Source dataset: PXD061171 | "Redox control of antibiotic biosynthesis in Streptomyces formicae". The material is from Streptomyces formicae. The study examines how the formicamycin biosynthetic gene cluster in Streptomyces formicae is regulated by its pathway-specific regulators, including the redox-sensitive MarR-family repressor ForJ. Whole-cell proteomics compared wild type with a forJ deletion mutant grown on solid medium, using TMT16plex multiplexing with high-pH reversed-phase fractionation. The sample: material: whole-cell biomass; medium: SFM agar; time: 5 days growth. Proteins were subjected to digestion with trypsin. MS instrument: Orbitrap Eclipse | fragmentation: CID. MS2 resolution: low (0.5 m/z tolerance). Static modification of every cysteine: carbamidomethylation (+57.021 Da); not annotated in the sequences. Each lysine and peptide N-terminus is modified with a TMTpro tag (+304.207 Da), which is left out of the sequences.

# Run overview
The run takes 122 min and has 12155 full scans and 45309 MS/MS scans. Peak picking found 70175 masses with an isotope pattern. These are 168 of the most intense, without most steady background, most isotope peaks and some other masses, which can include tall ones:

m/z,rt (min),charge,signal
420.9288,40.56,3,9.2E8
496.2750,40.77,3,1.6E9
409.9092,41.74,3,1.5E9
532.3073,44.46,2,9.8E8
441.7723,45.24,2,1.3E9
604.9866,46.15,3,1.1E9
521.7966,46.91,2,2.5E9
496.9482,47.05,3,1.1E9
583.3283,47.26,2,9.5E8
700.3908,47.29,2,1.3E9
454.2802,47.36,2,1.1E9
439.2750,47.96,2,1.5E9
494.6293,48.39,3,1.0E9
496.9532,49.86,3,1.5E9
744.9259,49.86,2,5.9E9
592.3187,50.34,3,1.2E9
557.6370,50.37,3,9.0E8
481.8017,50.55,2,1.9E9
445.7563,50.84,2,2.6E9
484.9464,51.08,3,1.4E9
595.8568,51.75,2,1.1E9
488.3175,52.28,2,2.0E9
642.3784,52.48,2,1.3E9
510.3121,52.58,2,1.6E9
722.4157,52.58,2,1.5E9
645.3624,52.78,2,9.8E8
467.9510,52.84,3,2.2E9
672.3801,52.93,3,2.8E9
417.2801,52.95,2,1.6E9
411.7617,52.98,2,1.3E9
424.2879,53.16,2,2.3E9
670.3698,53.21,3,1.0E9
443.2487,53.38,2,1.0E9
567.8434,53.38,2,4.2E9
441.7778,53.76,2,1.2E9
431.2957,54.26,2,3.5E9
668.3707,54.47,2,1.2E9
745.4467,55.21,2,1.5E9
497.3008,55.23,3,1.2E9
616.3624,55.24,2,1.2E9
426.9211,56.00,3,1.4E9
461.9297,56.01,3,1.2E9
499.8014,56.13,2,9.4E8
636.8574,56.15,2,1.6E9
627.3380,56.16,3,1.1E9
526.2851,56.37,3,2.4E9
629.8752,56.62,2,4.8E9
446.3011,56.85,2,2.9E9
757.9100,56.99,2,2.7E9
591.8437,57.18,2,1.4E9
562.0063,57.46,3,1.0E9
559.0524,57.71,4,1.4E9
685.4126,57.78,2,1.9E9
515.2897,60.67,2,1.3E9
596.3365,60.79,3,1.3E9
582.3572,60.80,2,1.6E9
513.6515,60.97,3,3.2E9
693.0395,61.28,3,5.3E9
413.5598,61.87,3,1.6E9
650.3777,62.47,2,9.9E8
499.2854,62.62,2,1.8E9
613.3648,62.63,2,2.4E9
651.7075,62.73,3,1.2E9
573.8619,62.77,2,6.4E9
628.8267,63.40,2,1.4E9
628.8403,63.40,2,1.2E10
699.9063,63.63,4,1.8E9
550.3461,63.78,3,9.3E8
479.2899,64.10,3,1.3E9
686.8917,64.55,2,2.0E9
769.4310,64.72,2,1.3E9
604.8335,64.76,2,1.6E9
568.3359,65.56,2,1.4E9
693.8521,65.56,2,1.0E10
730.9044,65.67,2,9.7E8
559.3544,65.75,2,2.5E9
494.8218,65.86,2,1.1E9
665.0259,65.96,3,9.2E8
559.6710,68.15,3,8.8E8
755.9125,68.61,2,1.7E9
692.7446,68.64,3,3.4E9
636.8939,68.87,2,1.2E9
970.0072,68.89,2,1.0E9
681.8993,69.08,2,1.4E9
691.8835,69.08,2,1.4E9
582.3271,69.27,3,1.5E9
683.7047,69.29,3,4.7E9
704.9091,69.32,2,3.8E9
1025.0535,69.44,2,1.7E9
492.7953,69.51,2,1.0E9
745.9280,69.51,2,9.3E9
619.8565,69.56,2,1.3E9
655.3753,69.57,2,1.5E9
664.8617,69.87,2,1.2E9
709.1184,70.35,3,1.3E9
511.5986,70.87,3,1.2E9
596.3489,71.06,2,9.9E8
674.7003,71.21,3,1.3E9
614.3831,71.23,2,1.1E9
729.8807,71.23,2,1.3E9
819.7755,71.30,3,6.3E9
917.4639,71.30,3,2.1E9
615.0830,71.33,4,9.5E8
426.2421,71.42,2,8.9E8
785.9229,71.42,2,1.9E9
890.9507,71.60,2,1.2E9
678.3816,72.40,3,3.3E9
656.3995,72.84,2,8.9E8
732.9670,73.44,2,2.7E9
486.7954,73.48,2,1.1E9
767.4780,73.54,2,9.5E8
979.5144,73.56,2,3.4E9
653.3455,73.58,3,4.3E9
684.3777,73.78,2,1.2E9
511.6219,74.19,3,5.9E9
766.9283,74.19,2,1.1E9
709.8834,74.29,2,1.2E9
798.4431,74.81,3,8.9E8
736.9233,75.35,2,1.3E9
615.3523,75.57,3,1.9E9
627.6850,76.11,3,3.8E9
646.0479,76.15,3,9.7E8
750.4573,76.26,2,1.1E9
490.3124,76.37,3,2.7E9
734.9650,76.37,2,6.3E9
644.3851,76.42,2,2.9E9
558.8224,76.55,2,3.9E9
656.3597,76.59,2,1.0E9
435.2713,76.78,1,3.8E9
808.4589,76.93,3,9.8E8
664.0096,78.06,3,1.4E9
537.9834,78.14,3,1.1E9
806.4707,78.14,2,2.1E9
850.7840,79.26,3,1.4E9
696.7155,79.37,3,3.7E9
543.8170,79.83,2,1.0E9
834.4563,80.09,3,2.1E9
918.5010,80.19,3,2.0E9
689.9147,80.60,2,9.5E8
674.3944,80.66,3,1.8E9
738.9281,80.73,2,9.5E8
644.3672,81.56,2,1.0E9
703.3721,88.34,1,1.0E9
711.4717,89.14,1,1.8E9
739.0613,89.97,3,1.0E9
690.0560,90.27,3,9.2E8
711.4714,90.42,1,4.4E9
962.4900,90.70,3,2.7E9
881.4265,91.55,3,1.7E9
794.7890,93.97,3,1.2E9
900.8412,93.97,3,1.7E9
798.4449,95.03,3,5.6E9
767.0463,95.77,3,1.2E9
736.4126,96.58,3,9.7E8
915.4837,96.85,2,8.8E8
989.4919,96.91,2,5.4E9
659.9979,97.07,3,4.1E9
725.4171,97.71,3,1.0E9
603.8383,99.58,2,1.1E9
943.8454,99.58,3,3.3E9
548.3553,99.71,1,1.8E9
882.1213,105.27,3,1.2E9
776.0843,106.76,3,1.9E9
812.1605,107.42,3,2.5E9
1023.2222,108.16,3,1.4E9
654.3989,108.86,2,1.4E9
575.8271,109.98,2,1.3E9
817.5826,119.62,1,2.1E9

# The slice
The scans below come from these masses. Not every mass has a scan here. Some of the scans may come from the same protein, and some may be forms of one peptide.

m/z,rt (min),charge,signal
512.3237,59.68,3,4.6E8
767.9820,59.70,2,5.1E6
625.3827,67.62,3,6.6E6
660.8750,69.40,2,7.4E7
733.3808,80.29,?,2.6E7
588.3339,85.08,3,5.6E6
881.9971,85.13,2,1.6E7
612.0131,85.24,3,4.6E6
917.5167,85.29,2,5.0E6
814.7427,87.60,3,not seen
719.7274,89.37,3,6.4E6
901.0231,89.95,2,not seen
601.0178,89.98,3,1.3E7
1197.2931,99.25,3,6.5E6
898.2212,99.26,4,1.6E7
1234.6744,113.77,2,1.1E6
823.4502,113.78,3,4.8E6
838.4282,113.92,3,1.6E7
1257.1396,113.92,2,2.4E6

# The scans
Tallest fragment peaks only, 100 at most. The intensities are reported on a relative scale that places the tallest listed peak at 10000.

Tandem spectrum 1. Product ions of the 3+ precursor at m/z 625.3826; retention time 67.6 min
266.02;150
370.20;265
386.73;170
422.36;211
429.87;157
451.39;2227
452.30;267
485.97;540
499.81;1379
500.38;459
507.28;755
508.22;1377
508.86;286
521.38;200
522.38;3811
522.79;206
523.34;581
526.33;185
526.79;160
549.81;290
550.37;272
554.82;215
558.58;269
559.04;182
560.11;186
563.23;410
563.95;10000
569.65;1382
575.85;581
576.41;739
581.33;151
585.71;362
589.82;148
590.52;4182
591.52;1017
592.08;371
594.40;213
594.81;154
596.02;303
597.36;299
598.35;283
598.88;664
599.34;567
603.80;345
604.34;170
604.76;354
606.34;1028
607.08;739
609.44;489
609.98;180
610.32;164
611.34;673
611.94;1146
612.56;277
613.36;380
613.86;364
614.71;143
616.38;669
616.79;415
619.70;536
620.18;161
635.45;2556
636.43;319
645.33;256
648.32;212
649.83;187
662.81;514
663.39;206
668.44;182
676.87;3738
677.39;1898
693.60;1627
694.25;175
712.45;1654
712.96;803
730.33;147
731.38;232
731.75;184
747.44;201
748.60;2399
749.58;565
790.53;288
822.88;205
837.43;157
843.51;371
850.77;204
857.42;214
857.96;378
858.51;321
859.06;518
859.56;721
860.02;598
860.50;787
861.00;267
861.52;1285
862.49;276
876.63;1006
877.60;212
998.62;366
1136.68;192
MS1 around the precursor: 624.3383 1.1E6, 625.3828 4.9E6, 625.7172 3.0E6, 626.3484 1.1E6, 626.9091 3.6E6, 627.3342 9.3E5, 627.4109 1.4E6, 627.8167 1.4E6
Rank 1: AAELTAHQLIAK [very strong, 98%]
Source protein: Aldehyde dehydrogenase, PaaZ (KY5_4116c, A0A291QCD0)
Assignments:
m/z 563.95: b8^2
m/z 522.38: y2
m/z 676.87: b10^2
m/z 635.45: y3
m/z 748.60: y4
m/z 451.39: y1
m/z 712.45: b11^2
m/z 499.81: b7^2
m/z 861.52: b6
m/z 876.63: y5
m/z 576.41: b3
m/z 859.56: y5-NH3
m/z 749.58: y4 isotope
m/z 843.51: b6-H2O
m/z 998.62: b7
m/z 636.43: y3 isotope
m/z 790.53: b5
m/z 862.49: b6 isotope
m/z 452.30: y1 isotope
m/z 877.60: y5 isotope

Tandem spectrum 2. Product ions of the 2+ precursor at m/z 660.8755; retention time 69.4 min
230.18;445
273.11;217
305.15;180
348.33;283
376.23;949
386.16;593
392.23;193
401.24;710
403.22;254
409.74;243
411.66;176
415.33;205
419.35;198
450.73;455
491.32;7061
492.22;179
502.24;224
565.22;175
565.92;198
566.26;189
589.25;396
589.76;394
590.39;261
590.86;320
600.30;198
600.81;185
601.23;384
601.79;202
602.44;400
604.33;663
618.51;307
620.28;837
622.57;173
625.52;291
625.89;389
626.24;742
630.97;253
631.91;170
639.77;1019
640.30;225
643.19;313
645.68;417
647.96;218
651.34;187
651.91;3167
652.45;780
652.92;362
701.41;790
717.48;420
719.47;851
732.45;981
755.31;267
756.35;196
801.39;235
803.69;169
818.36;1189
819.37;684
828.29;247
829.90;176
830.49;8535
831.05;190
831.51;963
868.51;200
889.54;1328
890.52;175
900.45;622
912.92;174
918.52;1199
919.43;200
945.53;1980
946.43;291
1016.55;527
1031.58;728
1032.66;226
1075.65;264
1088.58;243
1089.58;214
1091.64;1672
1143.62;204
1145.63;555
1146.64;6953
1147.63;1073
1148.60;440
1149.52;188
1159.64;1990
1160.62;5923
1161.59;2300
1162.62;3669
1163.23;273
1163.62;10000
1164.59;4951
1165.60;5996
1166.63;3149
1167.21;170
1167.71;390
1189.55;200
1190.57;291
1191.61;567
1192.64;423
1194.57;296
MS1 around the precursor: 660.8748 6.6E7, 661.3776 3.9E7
Rank 1: ADLQSVLDR [very strong, 99%]
Source protein: Cyclic dehypoxanthine futalosine synthase (mqnC, A0A291QE57)
Assignments:
m/z 830.49: y7
m/z 491.32: b2
m/z 1146.64: b8
m/z 651.91: precursor-H2O^2
m/z 945.53: y8
m/z 918.52: b6
m/z 1147.63: b8 isotope
m/z 732.45: b4
m/z 376.23: b1
m/z 1031.58: b7
m/z 604.33: b3
m/z 900.45: b6-H2O
m/z 717.48: y6
m/z 589.25: y5
m/z 946.43: y8 isotope
m/z 348.33: a1
m/z 403.22: y3
m/z 801.39: b5-H2O
m/z 1032.66: b7 isotope
m/z 502.24: y4
m/z 273.11: y2-NH3
m/z 919.43: b6 isotope
m/z 492.22: b2 isotope

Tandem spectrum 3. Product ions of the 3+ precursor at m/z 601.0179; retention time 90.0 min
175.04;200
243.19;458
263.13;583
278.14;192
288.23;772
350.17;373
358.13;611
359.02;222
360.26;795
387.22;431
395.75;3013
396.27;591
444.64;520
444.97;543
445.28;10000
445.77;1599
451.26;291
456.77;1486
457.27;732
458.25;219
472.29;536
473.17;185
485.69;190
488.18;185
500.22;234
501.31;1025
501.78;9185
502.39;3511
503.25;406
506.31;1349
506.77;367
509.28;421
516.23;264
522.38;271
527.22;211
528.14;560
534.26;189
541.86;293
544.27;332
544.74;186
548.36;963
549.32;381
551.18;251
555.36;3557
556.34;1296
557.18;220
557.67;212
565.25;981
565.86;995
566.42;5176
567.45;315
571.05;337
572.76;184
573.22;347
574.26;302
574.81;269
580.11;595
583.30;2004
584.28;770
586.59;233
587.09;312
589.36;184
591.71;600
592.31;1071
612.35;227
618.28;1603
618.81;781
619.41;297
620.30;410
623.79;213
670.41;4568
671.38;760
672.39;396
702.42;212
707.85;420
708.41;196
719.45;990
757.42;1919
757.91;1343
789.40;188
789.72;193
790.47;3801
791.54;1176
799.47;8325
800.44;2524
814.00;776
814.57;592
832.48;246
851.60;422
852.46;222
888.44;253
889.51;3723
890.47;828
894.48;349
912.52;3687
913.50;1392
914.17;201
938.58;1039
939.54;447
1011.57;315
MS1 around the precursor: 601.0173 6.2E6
Rank 1: SLDVAVLEDPAVLR [very strong, 99%]
Source protein: NACHT domain-containing protein (KY5_7611, A0A291QLQ7)
Assignments:
m/z 445.28: b6^2
m/z 501.78: b7^2
m/z 799.47: y7
m/z 566.42: b8^2
m/z 670.41: y6
m/z 790.47: b5
m/z 889.51: b6
m/z 912.52: y8
m/z 555.36: y5
m/z 395.75: b5^2
m/z 800.44: y7 isotope
m/z 757.42: b12^2
m/z 456.77: y8^2
m/z 913.50: y8 isotope
m/z 506.31: y9^2
m/z 556.34: y5 isotope
m/z 791.54: b5 isotope
m/z 592.31: a3
m/z 719.45: b4
m/z 890.47: b6 isotope
m/z 814.00: b13^2
m/z 288.23: y2
m/z 671.38: y6 isotope
m/z 387.22: y3
m/z 620.30: b3
m/z 1011.57: y9
m/z 541.86: y10^2

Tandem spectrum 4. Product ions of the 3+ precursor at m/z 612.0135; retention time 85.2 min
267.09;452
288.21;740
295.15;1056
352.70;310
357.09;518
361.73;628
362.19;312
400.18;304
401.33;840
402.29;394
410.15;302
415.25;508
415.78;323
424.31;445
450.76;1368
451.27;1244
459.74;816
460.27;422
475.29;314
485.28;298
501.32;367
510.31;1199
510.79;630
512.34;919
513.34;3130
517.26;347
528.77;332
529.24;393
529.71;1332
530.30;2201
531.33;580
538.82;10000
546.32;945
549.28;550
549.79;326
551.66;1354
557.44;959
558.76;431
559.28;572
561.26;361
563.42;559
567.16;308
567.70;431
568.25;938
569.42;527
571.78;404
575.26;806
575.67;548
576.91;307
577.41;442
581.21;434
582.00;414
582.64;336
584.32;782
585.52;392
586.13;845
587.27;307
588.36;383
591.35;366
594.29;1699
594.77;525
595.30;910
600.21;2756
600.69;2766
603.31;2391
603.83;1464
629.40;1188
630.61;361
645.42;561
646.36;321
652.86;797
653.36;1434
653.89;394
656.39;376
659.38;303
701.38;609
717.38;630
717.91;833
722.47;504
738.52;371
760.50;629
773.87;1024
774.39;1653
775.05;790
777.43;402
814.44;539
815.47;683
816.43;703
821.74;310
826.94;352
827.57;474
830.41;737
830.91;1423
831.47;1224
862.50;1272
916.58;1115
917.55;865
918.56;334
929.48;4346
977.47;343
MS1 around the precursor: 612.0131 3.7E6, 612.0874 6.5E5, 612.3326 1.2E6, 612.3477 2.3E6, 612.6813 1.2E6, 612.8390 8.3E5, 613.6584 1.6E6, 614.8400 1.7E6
Rank 1: AVAVDSATDAVELLR [strong, 90%]
Source protein: Aldehyde dehydrogenase, PaaZ (KY5_4116c, A0A291QCD0)
Assignments:
m/z 513.34: y4-NH3
m/z 603.31: b10^2
m/z 530.30: y4
m/z 594.29: b10-H2O^2
m/z 774.39: b13^2
m/z 830.91: b14^2
m/z 510.31: b8^2
m/z 629.40: y5
m/z 916.58: y8
m/z 546.32: b3
m/z 568.25: b9^2
m/z 512.34: y4-H2O
m/z 401.33: y3
m/z 459.74: b7^2
m/z 288.21: y2
m/z 815.47: y7
m/z 760.50: b5
m/z 531.33: y4 isotope
m/z 645.42: b4
m/z 475.29: b2

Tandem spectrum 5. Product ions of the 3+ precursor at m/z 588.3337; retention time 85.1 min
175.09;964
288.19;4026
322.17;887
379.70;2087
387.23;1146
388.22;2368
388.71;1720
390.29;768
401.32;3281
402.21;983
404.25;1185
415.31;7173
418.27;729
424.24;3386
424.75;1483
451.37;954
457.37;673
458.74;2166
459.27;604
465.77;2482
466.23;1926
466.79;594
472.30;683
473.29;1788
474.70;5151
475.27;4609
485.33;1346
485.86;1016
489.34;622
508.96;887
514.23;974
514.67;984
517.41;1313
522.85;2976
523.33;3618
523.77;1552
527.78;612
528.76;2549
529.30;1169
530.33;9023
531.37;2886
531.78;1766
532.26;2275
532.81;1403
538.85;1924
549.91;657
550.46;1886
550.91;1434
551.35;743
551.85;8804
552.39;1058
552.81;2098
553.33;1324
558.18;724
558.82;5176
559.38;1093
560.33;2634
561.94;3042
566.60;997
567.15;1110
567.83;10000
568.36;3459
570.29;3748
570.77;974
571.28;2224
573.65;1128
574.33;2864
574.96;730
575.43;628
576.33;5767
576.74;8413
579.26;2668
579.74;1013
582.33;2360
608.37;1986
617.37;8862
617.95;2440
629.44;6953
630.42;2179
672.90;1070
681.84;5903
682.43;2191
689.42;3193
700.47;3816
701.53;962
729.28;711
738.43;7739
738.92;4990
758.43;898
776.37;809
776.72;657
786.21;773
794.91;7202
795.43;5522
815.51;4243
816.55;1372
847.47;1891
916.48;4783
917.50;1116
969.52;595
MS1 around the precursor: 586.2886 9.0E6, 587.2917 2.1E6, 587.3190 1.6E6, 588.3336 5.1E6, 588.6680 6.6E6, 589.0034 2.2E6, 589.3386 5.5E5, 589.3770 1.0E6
Against scan 4, the neutral mass is about 71.04 Da lighter. The peaks in common include that scan's y2, y3, y4, y5, y7 and y8. Moved by the same mass, divided by the ion's charge: scan 4's b2 to 404.25 (b1 here), b4 to 574.33 (b3 here), b5 to 689.42 (b4 here), b8^2 to 474.70 (b7^2 here), b10^2 to 567.83 (b9^2 here).
Rank 1: VAVDSATDAVELLR [very strong, 99%]
Source protein: Aldehyde dehydrogenase, PaaZ (KY5_4116c, A0A291QCD0)
Assignments:
m/z 567.83: b9^2
m/z 530.33: y4
m/z 617.37: b10^2
m/z 738.43: b12^2
m/z 794.91: b13^2
m/z 629.44: y5
m/z 681.84: b11^2
m/z 558.82: b9-H2O^2
m/z 474.70: b7^2
m/z 916.48: y8
m/z 815.51: y7
m/z 288.19: y2
m/z 700.47: y6
m/z 523.33: b8-H2O^2
m/z 401.32: y3
m/z 689.42: b4
m/z 531.37: y4 isotope
m/z 574.33: b3
m/z 630.42: y5 isotope
m/z 458.74: y8^2
m/z 847.47: b6
m/z 816.55: y7 isotope
m/z 404.25: b1
m/z 917.50: y8 isotope
m/z 402.21: y3 isotope
m/z 175.09: y1
m/z 701.53: y6 isotope
m/z 758.43: b5-H2O
m/z 776.37: b5
m/z 457.37: b2-H2O
m/z 969.52: y9-H2O

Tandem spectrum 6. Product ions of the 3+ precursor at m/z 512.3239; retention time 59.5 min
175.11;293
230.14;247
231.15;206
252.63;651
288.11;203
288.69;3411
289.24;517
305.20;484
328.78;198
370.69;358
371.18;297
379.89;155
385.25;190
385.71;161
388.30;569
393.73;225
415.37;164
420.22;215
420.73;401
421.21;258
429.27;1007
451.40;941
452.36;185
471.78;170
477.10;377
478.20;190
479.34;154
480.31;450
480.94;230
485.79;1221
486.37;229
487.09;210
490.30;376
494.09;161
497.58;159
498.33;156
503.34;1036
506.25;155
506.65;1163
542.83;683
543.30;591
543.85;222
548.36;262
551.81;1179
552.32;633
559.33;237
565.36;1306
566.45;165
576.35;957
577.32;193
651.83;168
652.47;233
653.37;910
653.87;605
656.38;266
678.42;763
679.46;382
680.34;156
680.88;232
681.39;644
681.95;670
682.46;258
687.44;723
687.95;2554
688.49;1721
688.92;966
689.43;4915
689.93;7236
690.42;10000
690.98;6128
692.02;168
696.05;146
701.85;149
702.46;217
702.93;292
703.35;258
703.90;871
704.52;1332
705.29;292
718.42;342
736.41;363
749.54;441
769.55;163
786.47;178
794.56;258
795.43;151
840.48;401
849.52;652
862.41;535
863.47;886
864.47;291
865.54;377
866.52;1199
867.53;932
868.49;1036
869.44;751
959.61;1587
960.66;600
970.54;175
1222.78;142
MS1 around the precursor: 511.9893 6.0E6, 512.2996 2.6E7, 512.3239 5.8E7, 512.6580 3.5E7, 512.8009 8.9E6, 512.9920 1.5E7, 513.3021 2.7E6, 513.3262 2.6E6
Rank 1: RDPLALNK [very strong, 99%]
Source protein: Aldehyde dehydrogenase, PaaZ (KY5_4116c, A0A291QCD0)
Assignments:
m/z 288.69: b2^2
m/z 959.61: y6
m/z 565.36: y2
m/z 485.79: b6^2
m/z 506.65: precursor-H2O^3
m/z 429.27: b5^2
m/z 576.35: b2
m/z 451.40: y1
m/z 678.42: y3
m/z 542.83: b7^2
m/z 960.66: y6 isotope
m/z 480.31: y6^2
m/z 749.54: y4
m/z 840.48: b5-NH3
m/z 679.46: y3 isotope
m/z 656.38: b3-NH3
m/z 559.33: b2-NH3
m/z 393.73: b4^2
m/z 577.32: b2 isotope
m/z 452.36: y1 isotope
m/z 786.47: b4
m/z 566.45: y2 isotope

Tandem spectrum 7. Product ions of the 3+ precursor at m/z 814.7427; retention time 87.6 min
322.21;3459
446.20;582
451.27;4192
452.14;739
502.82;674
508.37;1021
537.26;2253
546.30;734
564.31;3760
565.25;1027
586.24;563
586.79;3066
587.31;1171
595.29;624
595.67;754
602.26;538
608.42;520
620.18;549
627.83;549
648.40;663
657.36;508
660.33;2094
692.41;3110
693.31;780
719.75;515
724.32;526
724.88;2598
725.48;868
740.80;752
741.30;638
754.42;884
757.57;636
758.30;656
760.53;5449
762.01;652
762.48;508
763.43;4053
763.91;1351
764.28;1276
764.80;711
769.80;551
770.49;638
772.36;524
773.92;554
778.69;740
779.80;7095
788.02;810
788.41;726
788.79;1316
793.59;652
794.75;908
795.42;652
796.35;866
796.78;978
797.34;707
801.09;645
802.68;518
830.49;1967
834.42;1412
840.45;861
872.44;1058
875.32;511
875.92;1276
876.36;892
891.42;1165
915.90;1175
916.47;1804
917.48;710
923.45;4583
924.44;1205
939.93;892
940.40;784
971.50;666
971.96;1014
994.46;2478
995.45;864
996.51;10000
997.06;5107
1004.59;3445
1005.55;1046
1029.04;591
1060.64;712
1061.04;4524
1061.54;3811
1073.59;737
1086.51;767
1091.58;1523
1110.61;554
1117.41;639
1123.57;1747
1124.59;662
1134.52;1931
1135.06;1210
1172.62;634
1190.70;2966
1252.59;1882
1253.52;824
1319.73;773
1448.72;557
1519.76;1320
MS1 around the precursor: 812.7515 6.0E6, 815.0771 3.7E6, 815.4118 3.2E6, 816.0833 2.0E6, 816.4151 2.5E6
Rank 1: ELTDAGLSVEEACAQLEFR [very strong, 99%]
Source protein: Methylmalonyl-CoA mutase (KY5_0405, A0A291Q1M1)
Assignments:
m/z 996.51: b16^2
m/z 760.53: b12^2
m/z 923.45: y7
m/z 1061.04: b17^2
m/z 451.27: y3
m/z 763.43: y6 or b4
m/z 564.31: y4
m/z 322.21: y2
m/z 1004.59: b7
m/z 692.41: y5
m/z 586.79: b9-H2O^2
m/z 1190.70: b9
m/z 724.88: b11^2
m/z 994.46: y8
m/z 660.33: b10^2
m/z 1134.52: b18^2
m/z 1252.59: y10
m/z 1123.57: y9
m/z 1091.58: b8
m/z 834.42: b5
m/z 1519.76: b12
m/z 875.92: b14^2
m/z 924.44: y7 isotope
m/z 891.42: b6
m/z 1005.55: b7 isotope
m/z 565.25: y4 isotope
m/z 995.45: y8 isotope
m/z 840.45: y15^2 or b13^2
m/z 1253.52: y10 isotope
m/z 693.31: y5 isotope
m/z 1319.73: b10
m/z 452.14: y3 isotope
m/z 1073.59: b8-H2O
m/z 648.40: b3
m/z 1124.59: y9 isotope
m/z 1172.62: b9-H2O
m/z 1448.72: b11

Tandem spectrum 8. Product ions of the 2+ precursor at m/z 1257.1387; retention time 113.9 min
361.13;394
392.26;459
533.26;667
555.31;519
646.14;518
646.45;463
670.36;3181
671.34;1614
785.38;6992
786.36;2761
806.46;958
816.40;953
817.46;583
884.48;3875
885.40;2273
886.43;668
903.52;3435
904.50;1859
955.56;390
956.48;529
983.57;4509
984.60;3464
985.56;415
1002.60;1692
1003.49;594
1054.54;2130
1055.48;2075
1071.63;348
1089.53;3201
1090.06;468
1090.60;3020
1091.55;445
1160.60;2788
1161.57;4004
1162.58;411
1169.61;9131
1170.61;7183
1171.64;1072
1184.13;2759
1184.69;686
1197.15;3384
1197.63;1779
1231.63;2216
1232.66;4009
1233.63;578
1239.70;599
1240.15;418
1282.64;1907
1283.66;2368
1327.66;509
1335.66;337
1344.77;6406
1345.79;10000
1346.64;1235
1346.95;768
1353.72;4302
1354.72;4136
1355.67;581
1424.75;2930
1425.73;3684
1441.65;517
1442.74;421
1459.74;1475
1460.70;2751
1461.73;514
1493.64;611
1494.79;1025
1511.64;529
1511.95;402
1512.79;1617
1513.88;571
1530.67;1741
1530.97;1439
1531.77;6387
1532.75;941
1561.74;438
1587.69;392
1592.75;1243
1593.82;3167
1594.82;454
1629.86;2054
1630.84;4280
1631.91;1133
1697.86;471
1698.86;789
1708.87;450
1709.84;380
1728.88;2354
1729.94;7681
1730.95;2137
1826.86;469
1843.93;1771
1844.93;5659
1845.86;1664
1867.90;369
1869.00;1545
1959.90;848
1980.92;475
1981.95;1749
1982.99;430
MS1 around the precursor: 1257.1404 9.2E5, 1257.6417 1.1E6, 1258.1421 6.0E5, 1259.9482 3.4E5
Rank 1: SYDDVVADLAASVSGLLGDDAR [very strong, 99%]
Source protein: Aldehyde dehydrogenase, PaaZ (KY5_4116c, A0A291QCD0)
Assignments:
m/z 1169.61: b8
m/z 1170.61: b8 isotope
m/z 785.38: b4
m/z 1344.77: y14
m/z 983.57: b6
m/z 1353.72: b10
m/z 1354.72: b10 isotope
m/z 884.48: b5
m/z 984.60: b6 isotope
m/z 903.52: y9
m/z 1089.53: y11
m/z 670.36: b3
m/z 1424.75: b11
m/z 1160.60: y12
m/z 786.36: b4 isotope
m/z 1728.88: y18
m/z 885.40: b5 isotope
m/z 1231.63: y13
m/z 1054.54: b7
m/z 1629.86: y17
m/z 1282.64: b9
m/z 904.50: y9 isotope
m/z 1843.93: y19
m/z 1530.67: y16
m/z 1002.60: y10
m/z 1512.79: y16-H2O
m/z 671.34: b3 isotope
m/z 1459.74: y15
m/z 1592.75: b13-H2O
m/z 806.46: y17-H2O^2
m/z 816.40: y8
m/z 533.26: y5
m/z 1493.64: b12-H2O
m/z 1003.49: y10 isotope
m/z 817.46: y8 isotope
m/z 1511.64: b12
m/z 555.31: b2
m/z 1327.66: y14-NH3
m/z 1697.86: b14
m/z 1826.86: y19-NH3
m/z 646.45: y6
m/z 392.26: b1
m/z 361.13: y3
m/z 955.56: a6
m/z 1867.90: b16
m/z 1071.63: y11-H2O
m/z 1335.66: b10-H2O

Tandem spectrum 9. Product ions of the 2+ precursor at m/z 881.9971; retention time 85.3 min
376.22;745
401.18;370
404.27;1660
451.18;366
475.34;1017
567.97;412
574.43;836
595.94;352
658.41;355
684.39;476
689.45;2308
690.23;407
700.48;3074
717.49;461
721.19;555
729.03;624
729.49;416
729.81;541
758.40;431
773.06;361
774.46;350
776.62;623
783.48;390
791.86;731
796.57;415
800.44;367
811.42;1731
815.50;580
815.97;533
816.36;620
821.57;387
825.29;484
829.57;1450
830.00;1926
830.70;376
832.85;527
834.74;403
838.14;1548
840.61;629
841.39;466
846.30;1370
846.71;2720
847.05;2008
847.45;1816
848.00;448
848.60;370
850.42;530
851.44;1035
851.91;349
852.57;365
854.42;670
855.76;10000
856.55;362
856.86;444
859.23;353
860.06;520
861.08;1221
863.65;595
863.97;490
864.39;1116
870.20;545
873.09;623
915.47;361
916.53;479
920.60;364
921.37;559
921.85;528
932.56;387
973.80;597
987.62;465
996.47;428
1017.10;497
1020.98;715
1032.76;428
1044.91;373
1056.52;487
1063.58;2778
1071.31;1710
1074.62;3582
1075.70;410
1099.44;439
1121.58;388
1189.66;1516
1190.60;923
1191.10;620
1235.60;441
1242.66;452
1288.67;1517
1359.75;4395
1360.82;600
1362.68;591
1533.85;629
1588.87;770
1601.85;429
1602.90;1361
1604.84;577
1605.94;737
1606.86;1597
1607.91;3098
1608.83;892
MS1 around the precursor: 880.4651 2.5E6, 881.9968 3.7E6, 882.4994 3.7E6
Same neutral mass as scan 5, at another charge and at about the same time. Recurring here: that scan's b1, b3, b4, b5, b6, y6, y7 and y8.
Rank 1: VAVDSATDAVELLR [very strong, 99%]
Source protein: Aldehyde dehydrogenase, PaaZ (KY5_4116c, A0A291QCD0)
Assignments:
m/z 1359.75: y13
m/z 1074.62: y10
m/z 700.48: y6
m/z 1063.58: b8
m/z 689.45: b4
m/z 847.45: b6
m/z 404.27: b1
m/z 1288.67: y12
m/z 1189.66: y11
m/z 829.57: b6-H2O
m/z 475.34: b2
m/z 1190.60: y11 isotope
m/z 574.43: b3
m/z 1588.87: b13
m/z 376.22: a1
m/z 776.62: b5
m/z 1360.82: y13 isotope
m/z 1362.68: b11
m/z 815.50: y7
m/z 1056.52: y10-H2O
m/z 916.53: y8
m/z 987.62: y9
m/z 758.40: b5-H2O
m/z 1075.70: y10 isotope
m/z 920.60: a7

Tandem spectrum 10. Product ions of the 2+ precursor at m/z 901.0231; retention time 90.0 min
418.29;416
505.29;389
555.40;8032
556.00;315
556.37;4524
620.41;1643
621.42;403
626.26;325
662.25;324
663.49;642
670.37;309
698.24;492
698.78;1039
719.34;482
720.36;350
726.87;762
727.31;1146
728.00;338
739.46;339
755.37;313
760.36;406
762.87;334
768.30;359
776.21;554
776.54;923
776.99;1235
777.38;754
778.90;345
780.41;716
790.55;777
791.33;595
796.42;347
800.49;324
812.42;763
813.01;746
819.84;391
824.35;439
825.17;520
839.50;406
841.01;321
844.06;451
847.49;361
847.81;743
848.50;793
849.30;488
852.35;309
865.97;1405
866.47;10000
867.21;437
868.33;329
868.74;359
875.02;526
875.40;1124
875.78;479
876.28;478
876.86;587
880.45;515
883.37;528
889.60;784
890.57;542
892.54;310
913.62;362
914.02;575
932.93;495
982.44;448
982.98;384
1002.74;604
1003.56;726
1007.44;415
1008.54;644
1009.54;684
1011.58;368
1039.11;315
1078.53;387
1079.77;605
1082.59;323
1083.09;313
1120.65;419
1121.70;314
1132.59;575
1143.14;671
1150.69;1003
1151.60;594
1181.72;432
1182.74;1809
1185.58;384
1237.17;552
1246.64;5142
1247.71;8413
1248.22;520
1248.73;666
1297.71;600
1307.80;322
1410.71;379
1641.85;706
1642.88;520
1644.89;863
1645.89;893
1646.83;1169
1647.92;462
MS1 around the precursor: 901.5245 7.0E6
Same neutral mass as scan 3, at another charge and at about the same time. Recurring here: scan 3's b3, b5, b6, y5, y6 and y9.
Rank 1: SLDVAVLEDPAVLR [very strong, 99%]
Source protein: NACHT domain-containing protein (KY5_7611, A0A291QLQ7)
Assignments:
m/z 555.40: y5
m/z 1246.64: b9
m/z 620.41: b3
m/z 889.60: b6
m/z 790.55: b5
m/z 1002.74: b7
m/z 890.57: b6 isotope
m/z 1181.72: y11
m/z 621.42: b3 isotope
m/z 505.29: b2
m/z 1011.58: y9
m/z 1082.59: y10
m/z 670.37: y6

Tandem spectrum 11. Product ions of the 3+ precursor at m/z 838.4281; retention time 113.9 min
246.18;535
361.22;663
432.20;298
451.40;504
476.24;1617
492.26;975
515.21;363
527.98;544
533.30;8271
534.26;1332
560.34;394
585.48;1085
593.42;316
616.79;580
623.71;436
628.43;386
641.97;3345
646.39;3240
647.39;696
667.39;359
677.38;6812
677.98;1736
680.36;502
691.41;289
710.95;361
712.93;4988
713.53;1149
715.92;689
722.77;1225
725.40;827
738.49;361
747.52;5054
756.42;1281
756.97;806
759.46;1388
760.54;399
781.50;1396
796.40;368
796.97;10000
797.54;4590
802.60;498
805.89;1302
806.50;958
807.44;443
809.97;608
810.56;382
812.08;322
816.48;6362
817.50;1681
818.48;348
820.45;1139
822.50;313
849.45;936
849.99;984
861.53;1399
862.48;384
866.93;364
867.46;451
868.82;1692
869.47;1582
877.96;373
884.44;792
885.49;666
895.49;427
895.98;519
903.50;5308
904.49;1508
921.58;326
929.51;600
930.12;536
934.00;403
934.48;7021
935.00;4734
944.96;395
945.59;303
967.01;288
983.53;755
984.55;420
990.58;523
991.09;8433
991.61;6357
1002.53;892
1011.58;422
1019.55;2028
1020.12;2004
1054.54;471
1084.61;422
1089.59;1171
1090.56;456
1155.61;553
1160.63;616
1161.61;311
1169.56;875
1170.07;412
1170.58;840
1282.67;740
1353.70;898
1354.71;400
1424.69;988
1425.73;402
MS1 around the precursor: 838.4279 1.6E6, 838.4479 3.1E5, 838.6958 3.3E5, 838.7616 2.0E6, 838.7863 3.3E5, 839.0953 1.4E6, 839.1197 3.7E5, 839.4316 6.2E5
Same neutral mass as scan 8, in a different charge state and at about the same time. Recurring here: scan 8's y3, y5, y6, y8, y9, y10, y11 and y12.
Rank 1: SYDDVVADLAASVSGLLGDDAR [very strong, 99%]
Source protein: Aldehyde dehydrogenase, PaaZ (KY5_4116c, A0A291QCD0)
Assignments:
m/z 796.97: b13-H2O^2
m/z 991.09: b17^2
m/z 533.30: y5
m/z 934.48: b16^2
m/z 677.38: b10^2
m/z 816.48: y8
m/z 903.50: y9
m/z 747.52: b12-H2O^2
m/z 712.93: b11^2
m/z 641.97: b9^2
m/z 646.39: y6
m/z 1019.55: b18^2
m/z 817.50: y8 isotope
m/z 476.24: y4
m/z 904.49: y9 isotope
m/z 759.46: y7
m/z 534.26: y5 isotope
m/z 805.89: b13^2
m/z 756.42: b12^2
m/z 1089.59: y11
m/z 585.48: b8^2
m/z 1424.69: b11
m/z 492.26: b6^2
m/z 849.45: b14^2
m/z 1353.70: b10
m/z 1002.53: y10
m/z 1169.56: b8
m/z 884.44: b5
m/z 983.53: b6
m/z 1282.67: b9
m/z 647.39: y6 isotope
m/z 361.22: y3
m/z 1160.63: y12
m/z 246.18: y2
m/z 1054.54: b7
m/z 1090.56: y11 isotope
m/z 1425.73: b11 isotope
m/z 1354.71: b10 isotope
m/z 760.54: y7 isotope
m/z 628.43: y6-H2O
m/z 877.96: b15^2
m/z 1161.61: y12 isotope

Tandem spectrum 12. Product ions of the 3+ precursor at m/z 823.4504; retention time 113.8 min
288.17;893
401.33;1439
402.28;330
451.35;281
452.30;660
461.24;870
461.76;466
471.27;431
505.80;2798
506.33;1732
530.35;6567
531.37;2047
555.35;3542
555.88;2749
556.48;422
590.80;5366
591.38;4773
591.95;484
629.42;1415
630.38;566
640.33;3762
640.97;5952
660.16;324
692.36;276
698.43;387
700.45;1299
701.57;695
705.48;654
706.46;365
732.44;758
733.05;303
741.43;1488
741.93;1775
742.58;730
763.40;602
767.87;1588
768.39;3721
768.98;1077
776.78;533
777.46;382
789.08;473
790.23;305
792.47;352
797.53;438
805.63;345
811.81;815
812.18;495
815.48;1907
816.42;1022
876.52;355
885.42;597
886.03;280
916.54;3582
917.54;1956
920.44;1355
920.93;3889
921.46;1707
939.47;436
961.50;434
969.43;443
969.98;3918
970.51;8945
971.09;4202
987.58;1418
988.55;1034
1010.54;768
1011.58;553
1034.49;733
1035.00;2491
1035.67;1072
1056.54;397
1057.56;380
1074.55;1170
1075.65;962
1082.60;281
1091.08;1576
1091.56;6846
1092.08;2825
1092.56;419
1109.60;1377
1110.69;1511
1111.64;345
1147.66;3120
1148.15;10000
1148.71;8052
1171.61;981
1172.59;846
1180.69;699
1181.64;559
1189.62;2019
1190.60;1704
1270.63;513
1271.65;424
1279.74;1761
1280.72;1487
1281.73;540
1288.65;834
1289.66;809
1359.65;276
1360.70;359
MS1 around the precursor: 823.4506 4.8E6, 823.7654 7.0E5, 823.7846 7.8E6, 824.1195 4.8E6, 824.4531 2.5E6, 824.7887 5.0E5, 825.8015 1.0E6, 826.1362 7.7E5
Against scan 4, the neutral mass is about 634.31 Da heavier. Shared peaks include scan 4's y2, y3, y4, y5, y7 and y8. Moved by the same mass, divided by the ion's charge: that scan's b2 to 1109.60 (b8 here), b3 to 1180.69 (b9 here), b4 to 1279.74 (b10 here), b10^2 to 920.93 (b16^2 here), b13^2 to 1091.08 (b19^2 here).
Rank 1: FGPVSFAVAVDSATDAVELLR [very strong, 99%]
Source protein: Aldehyde dehydrogenase, PaaZ (KY5_4116c, A0A291QCD0)
Assignments:
m/z 530.35: y4
m/z 969.98: b17^2
m/z 920.93: b16^2
m/z 640.33: b10^2
m/z 916.54: y8
m/z 1147.66: b20^2
m/z 1035.00: b18^2
m/z 531.37: y4 isotope
m/z 1189.62: y11
m/z 917.54: y8 isotope
m/z 815.48: y7
m/z 1279.74: b10
m/z 921.46: b6-H2O
m/z 1190.60: y11 isotope
m/z 1091.08: b19^2
m/z 741.43: b12^2
m/z 1280.72: b10 isotope
m/z 401.33: y3
m/z 987.58: y9
m/z 629.42: y5
m/z 1109.60: b8
m/z 700.45: y6
m/z 1074.55: y10
m/z 988.55: y9 isotope
m/z 816.42: y7 isotope
m/z 1075.65: y10 isotope
m/z 288.17: y2
m/z 1288.65: y12
m/z 1289.66: y12 isotope
m/z 1010.54: b7
m/z 1180.69: b9
m/z 701.57: y6 isotope
m/z 452.30: b1
m/z 705.48: b4
m/z 630.38: y5 isotope
m/z 1181.64: b9 isotope
m/z 1011.58: b7 isotope
m/z 797.53: y7-H2O
m/z 939.47: b6
m/z 706.46: b4 isotope
m/z 792.47: b5
m/z 402.28: y3 isotope
m/z 1359.65: y13

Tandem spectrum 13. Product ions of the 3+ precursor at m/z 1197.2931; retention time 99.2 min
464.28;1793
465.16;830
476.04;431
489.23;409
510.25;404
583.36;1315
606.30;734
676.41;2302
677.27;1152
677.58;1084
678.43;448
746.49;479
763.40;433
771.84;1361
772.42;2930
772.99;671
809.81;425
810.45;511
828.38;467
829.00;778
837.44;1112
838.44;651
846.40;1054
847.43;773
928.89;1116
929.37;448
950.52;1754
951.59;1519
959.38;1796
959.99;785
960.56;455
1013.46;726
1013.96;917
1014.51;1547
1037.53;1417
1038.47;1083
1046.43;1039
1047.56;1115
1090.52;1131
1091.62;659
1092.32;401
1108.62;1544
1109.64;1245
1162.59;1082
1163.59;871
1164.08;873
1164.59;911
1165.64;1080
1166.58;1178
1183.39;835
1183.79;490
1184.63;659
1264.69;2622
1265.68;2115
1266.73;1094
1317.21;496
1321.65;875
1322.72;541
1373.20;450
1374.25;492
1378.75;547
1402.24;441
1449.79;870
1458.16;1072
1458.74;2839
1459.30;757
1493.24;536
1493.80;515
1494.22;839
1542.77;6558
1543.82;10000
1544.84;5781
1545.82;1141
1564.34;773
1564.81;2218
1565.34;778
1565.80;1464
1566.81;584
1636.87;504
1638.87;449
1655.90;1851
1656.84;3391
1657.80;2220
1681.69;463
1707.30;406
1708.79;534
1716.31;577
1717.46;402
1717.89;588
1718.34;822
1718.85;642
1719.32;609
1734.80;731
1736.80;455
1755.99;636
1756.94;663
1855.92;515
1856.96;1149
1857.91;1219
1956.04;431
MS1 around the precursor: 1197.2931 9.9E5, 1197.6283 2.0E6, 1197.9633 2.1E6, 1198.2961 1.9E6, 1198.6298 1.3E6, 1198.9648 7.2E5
Rank 1: TTVACLSAGVGGADAVTVLPFDHSLGLPDAFAR [very strong, 99%]
Source protein: Methylmalonyl-CoA mutase (KY5_0405, A0A291Q1M1)
Assignments:
m/z 1542.77: y14
m/z 1264.69: b10
m/z 676.41: y6
m/z 1564.81: b14
m/z 1265.68: b10 isotope
m/z 1655.90: y15
m/z 464.28: y4
m/z 950.52: b6
m/z 1108.62: b8
m/z 1037.53: b7
m/z 771.84: y14^2
m/z 583.36: b9^2 or y11-H2O^2
m/z 1109.64: b8 isotope
m/z 1166.58: y11-NH3
m/z 677.27: y6 isotope
m/z 1090.52: b8-H2O
m/z 928.89: y17^2
m/z 837.44: b5
m/z 1038.47: b7 isotope
m/z 1165.64: b9
m/z 1458.16: b27^2
m/z 846.40: y8
m/z 1046.43: y10
m/z 1013.96: y19^2
m/z 1321.65: b11
m/z 1164.08: y23^2
m/z 1449.79: b13
m/z 606.30: b3
m/z 1734.80: b16
m/z 1091.62: b8-H2O isotope
m/z 838.44: b5 isotope
m/z 1378.75: b12
m/z 1322.72: b11 isotope
m/z 1855.92: y17
m/z 1638.87: y15-NH3
m/z 489.23: b2-H2O

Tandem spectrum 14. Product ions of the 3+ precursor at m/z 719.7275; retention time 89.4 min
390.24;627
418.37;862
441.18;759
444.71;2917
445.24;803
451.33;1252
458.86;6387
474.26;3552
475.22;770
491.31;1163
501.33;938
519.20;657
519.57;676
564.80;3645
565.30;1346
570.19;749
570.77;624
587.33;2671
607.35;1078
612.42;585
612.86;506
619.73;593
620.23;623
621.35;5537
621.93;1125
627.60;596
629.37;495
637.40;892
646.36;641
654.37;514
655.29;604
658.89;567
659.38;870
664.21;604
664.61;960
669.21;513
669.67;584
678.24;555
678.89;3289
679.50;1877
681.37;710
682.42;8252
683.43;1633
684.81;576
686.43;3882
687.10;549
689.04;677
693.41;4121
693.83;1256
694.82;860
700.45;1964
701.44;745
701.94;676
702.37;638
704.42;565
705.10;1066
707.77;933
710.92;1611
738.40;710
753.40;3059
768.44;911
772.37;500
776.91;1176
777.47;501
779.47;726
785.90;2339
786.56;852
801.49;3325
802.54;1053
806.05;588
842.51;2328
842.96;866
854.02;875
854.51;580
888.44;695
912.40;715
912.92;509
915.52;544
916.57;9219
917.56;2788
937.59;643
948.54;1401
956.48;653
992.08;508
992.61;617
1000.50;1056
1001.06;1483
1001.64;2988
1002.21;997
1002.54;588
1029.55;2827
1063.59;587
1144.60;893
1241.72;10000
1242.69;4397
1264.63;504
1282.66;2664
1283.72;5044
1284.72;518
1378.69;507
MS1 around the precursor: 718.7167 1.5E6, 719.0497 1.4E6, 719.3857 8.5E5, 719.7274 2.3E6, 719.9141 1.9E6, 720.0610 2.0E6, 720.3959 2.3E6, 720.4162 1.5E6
Rank 1: ITYPHPDIDTLLPAMR [very strong, 99%]
Source protein: Aldehyde dehydrogenase, PaaZ (KY5_4116c, A0A291QCD0)
Assignments:
m/z 1241.72: y11 or b8
m/z 916.57: b5 or y8
m/z 682.42: b3
m/z 458.86: y8^2 or b5^2
m/z 621.35: y11^2 or b8^2
m/z 564.80: b7^2
m/z 474.26: y4
m/z 801.49: y7
m/z 678.89: b9^2
m/z 1029.55: y9
m/z 587.33: y5
m/z 785.90: b11^2
m/z 842.51: b12^2
m/z 700.45: y6
m/z 776.91: b11-H2O^2
m/z 491.31: a2
m/z 802.54: y7 isotope
m/z 501.33: b2-H2O
m/z 1144.60: y10
m/z 418.37: b1
m/z 475.22: y4 isotope
m/z 701.44: y6 isotope
m/z 779.47: b4
m/z 738.40: y13^2
m/z 654.37: a3
m/z 992.08: b15^2
m/z 1378.69: y12

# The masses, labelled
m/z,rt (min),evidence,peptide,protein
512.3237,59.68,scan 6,RDPLALNK,"Aldehyde dehydrogenase, PaaZ (A0A291QCD0)"
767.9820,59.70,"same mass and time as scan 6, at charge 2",RDPLALNK,"Aldehyde dehydrogenase, PaaZ (A0A291QCD0)"
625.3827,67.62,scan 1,AAELTAHQLIAK,"Aldehyde dehydrogenase, PaaZ (A0A291QCD0)"
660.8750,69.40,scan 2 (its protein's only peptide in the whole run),ADLQSVLDR,mqnC (rests on one peptide)
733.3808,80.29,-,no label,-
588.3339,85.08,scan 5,VAVDSATDAVELLR,"Aldehyde dehydrogenase, PaaZ (A0A291QCD0)"
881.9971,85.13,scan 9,VAVDSATDAVELLR,"Aldehyde dehydrogenase, PaaZ (A0A291QCD0)"
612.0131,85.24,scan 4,AVAVDSATDAVELLR,"Aldehyde dehydrogenase, PaaZ (A0A291QCD0)"
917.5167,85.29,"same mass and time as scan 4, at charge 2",AVAVDSATDAVELLR,"Aldehyde dehydrogenase, PaaZ (A0A291QCD0)"
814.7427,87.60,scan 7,ELTDAGLSVEEACAQLEFR,Methylmalonyl-CoA mutase (A0A291Q1M1)
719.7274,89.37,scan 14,ITYPHPDIDTLLPAMR,"Aldehyde dehydrogenase, PaaZ (A0A291QCD0)"
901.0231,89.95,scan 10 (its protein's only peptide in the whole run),SLDVAVLEDPAVLR,NACHT domain-containing protein (A0A291QLQ7) (rests on one peptide)
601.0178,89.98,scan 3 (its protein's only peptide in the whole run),SLDVAVLEDPAVLR,NACHT domain-containing protein (A0A291QLQ7) (rests on one peptide)
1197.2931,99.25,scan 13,TTVACLSAGVGGADAVTVLPFDHSLGLPDAFAR,Methylmalonyl-CoA mutase (A0A291Q1M1)
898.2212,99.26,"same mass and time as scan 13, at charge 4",TTVACLSAGVGGADAVTVLPFDHSLGLPDAFAR,Methylmalonyl-CoA mutase (A0A291Q1M1)
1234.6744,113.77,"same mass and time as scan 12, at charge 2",FGPVSFAVAVDSATDAVELLR,"Aldehyde dehydrogenase, PaaZ (A0A291QCD0)"
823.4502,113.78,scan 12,FGPVSFAVAVDSATDAVELLR,"Aldehyde dehydrogenase, PaaZ (A0A291QCD0)"
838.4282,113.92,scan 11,SYDDVVADLAASVSGLLGDDAR,"Aldehyde dehydrogenase, PaaZ (A0A291QCD0)"
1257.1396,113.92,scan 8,SYDDVVADLAASVSGLLGDDAR,"Aldehyde dehydrogenase, PaaZ (A0A291QCD0)"

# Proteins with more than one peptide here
- Scans 1, 4, 5, 6, 8, 9, 11, 12 and 14: 7 peptides of Aldehyde dehydrogenase, PaaZ (KY5_4116c, A0A291QCD0). These scans cover residues 2-13, 88-103, 189-196, 369-390 and 457-477 of its 563 residues.
- Scans 7 and 13: 2 peptides of Methylmalonyl-CoA mutase (KY5_0405, A0A291Q1M1). These scans cover residues 250-268 and 327-359 of its 615 residues.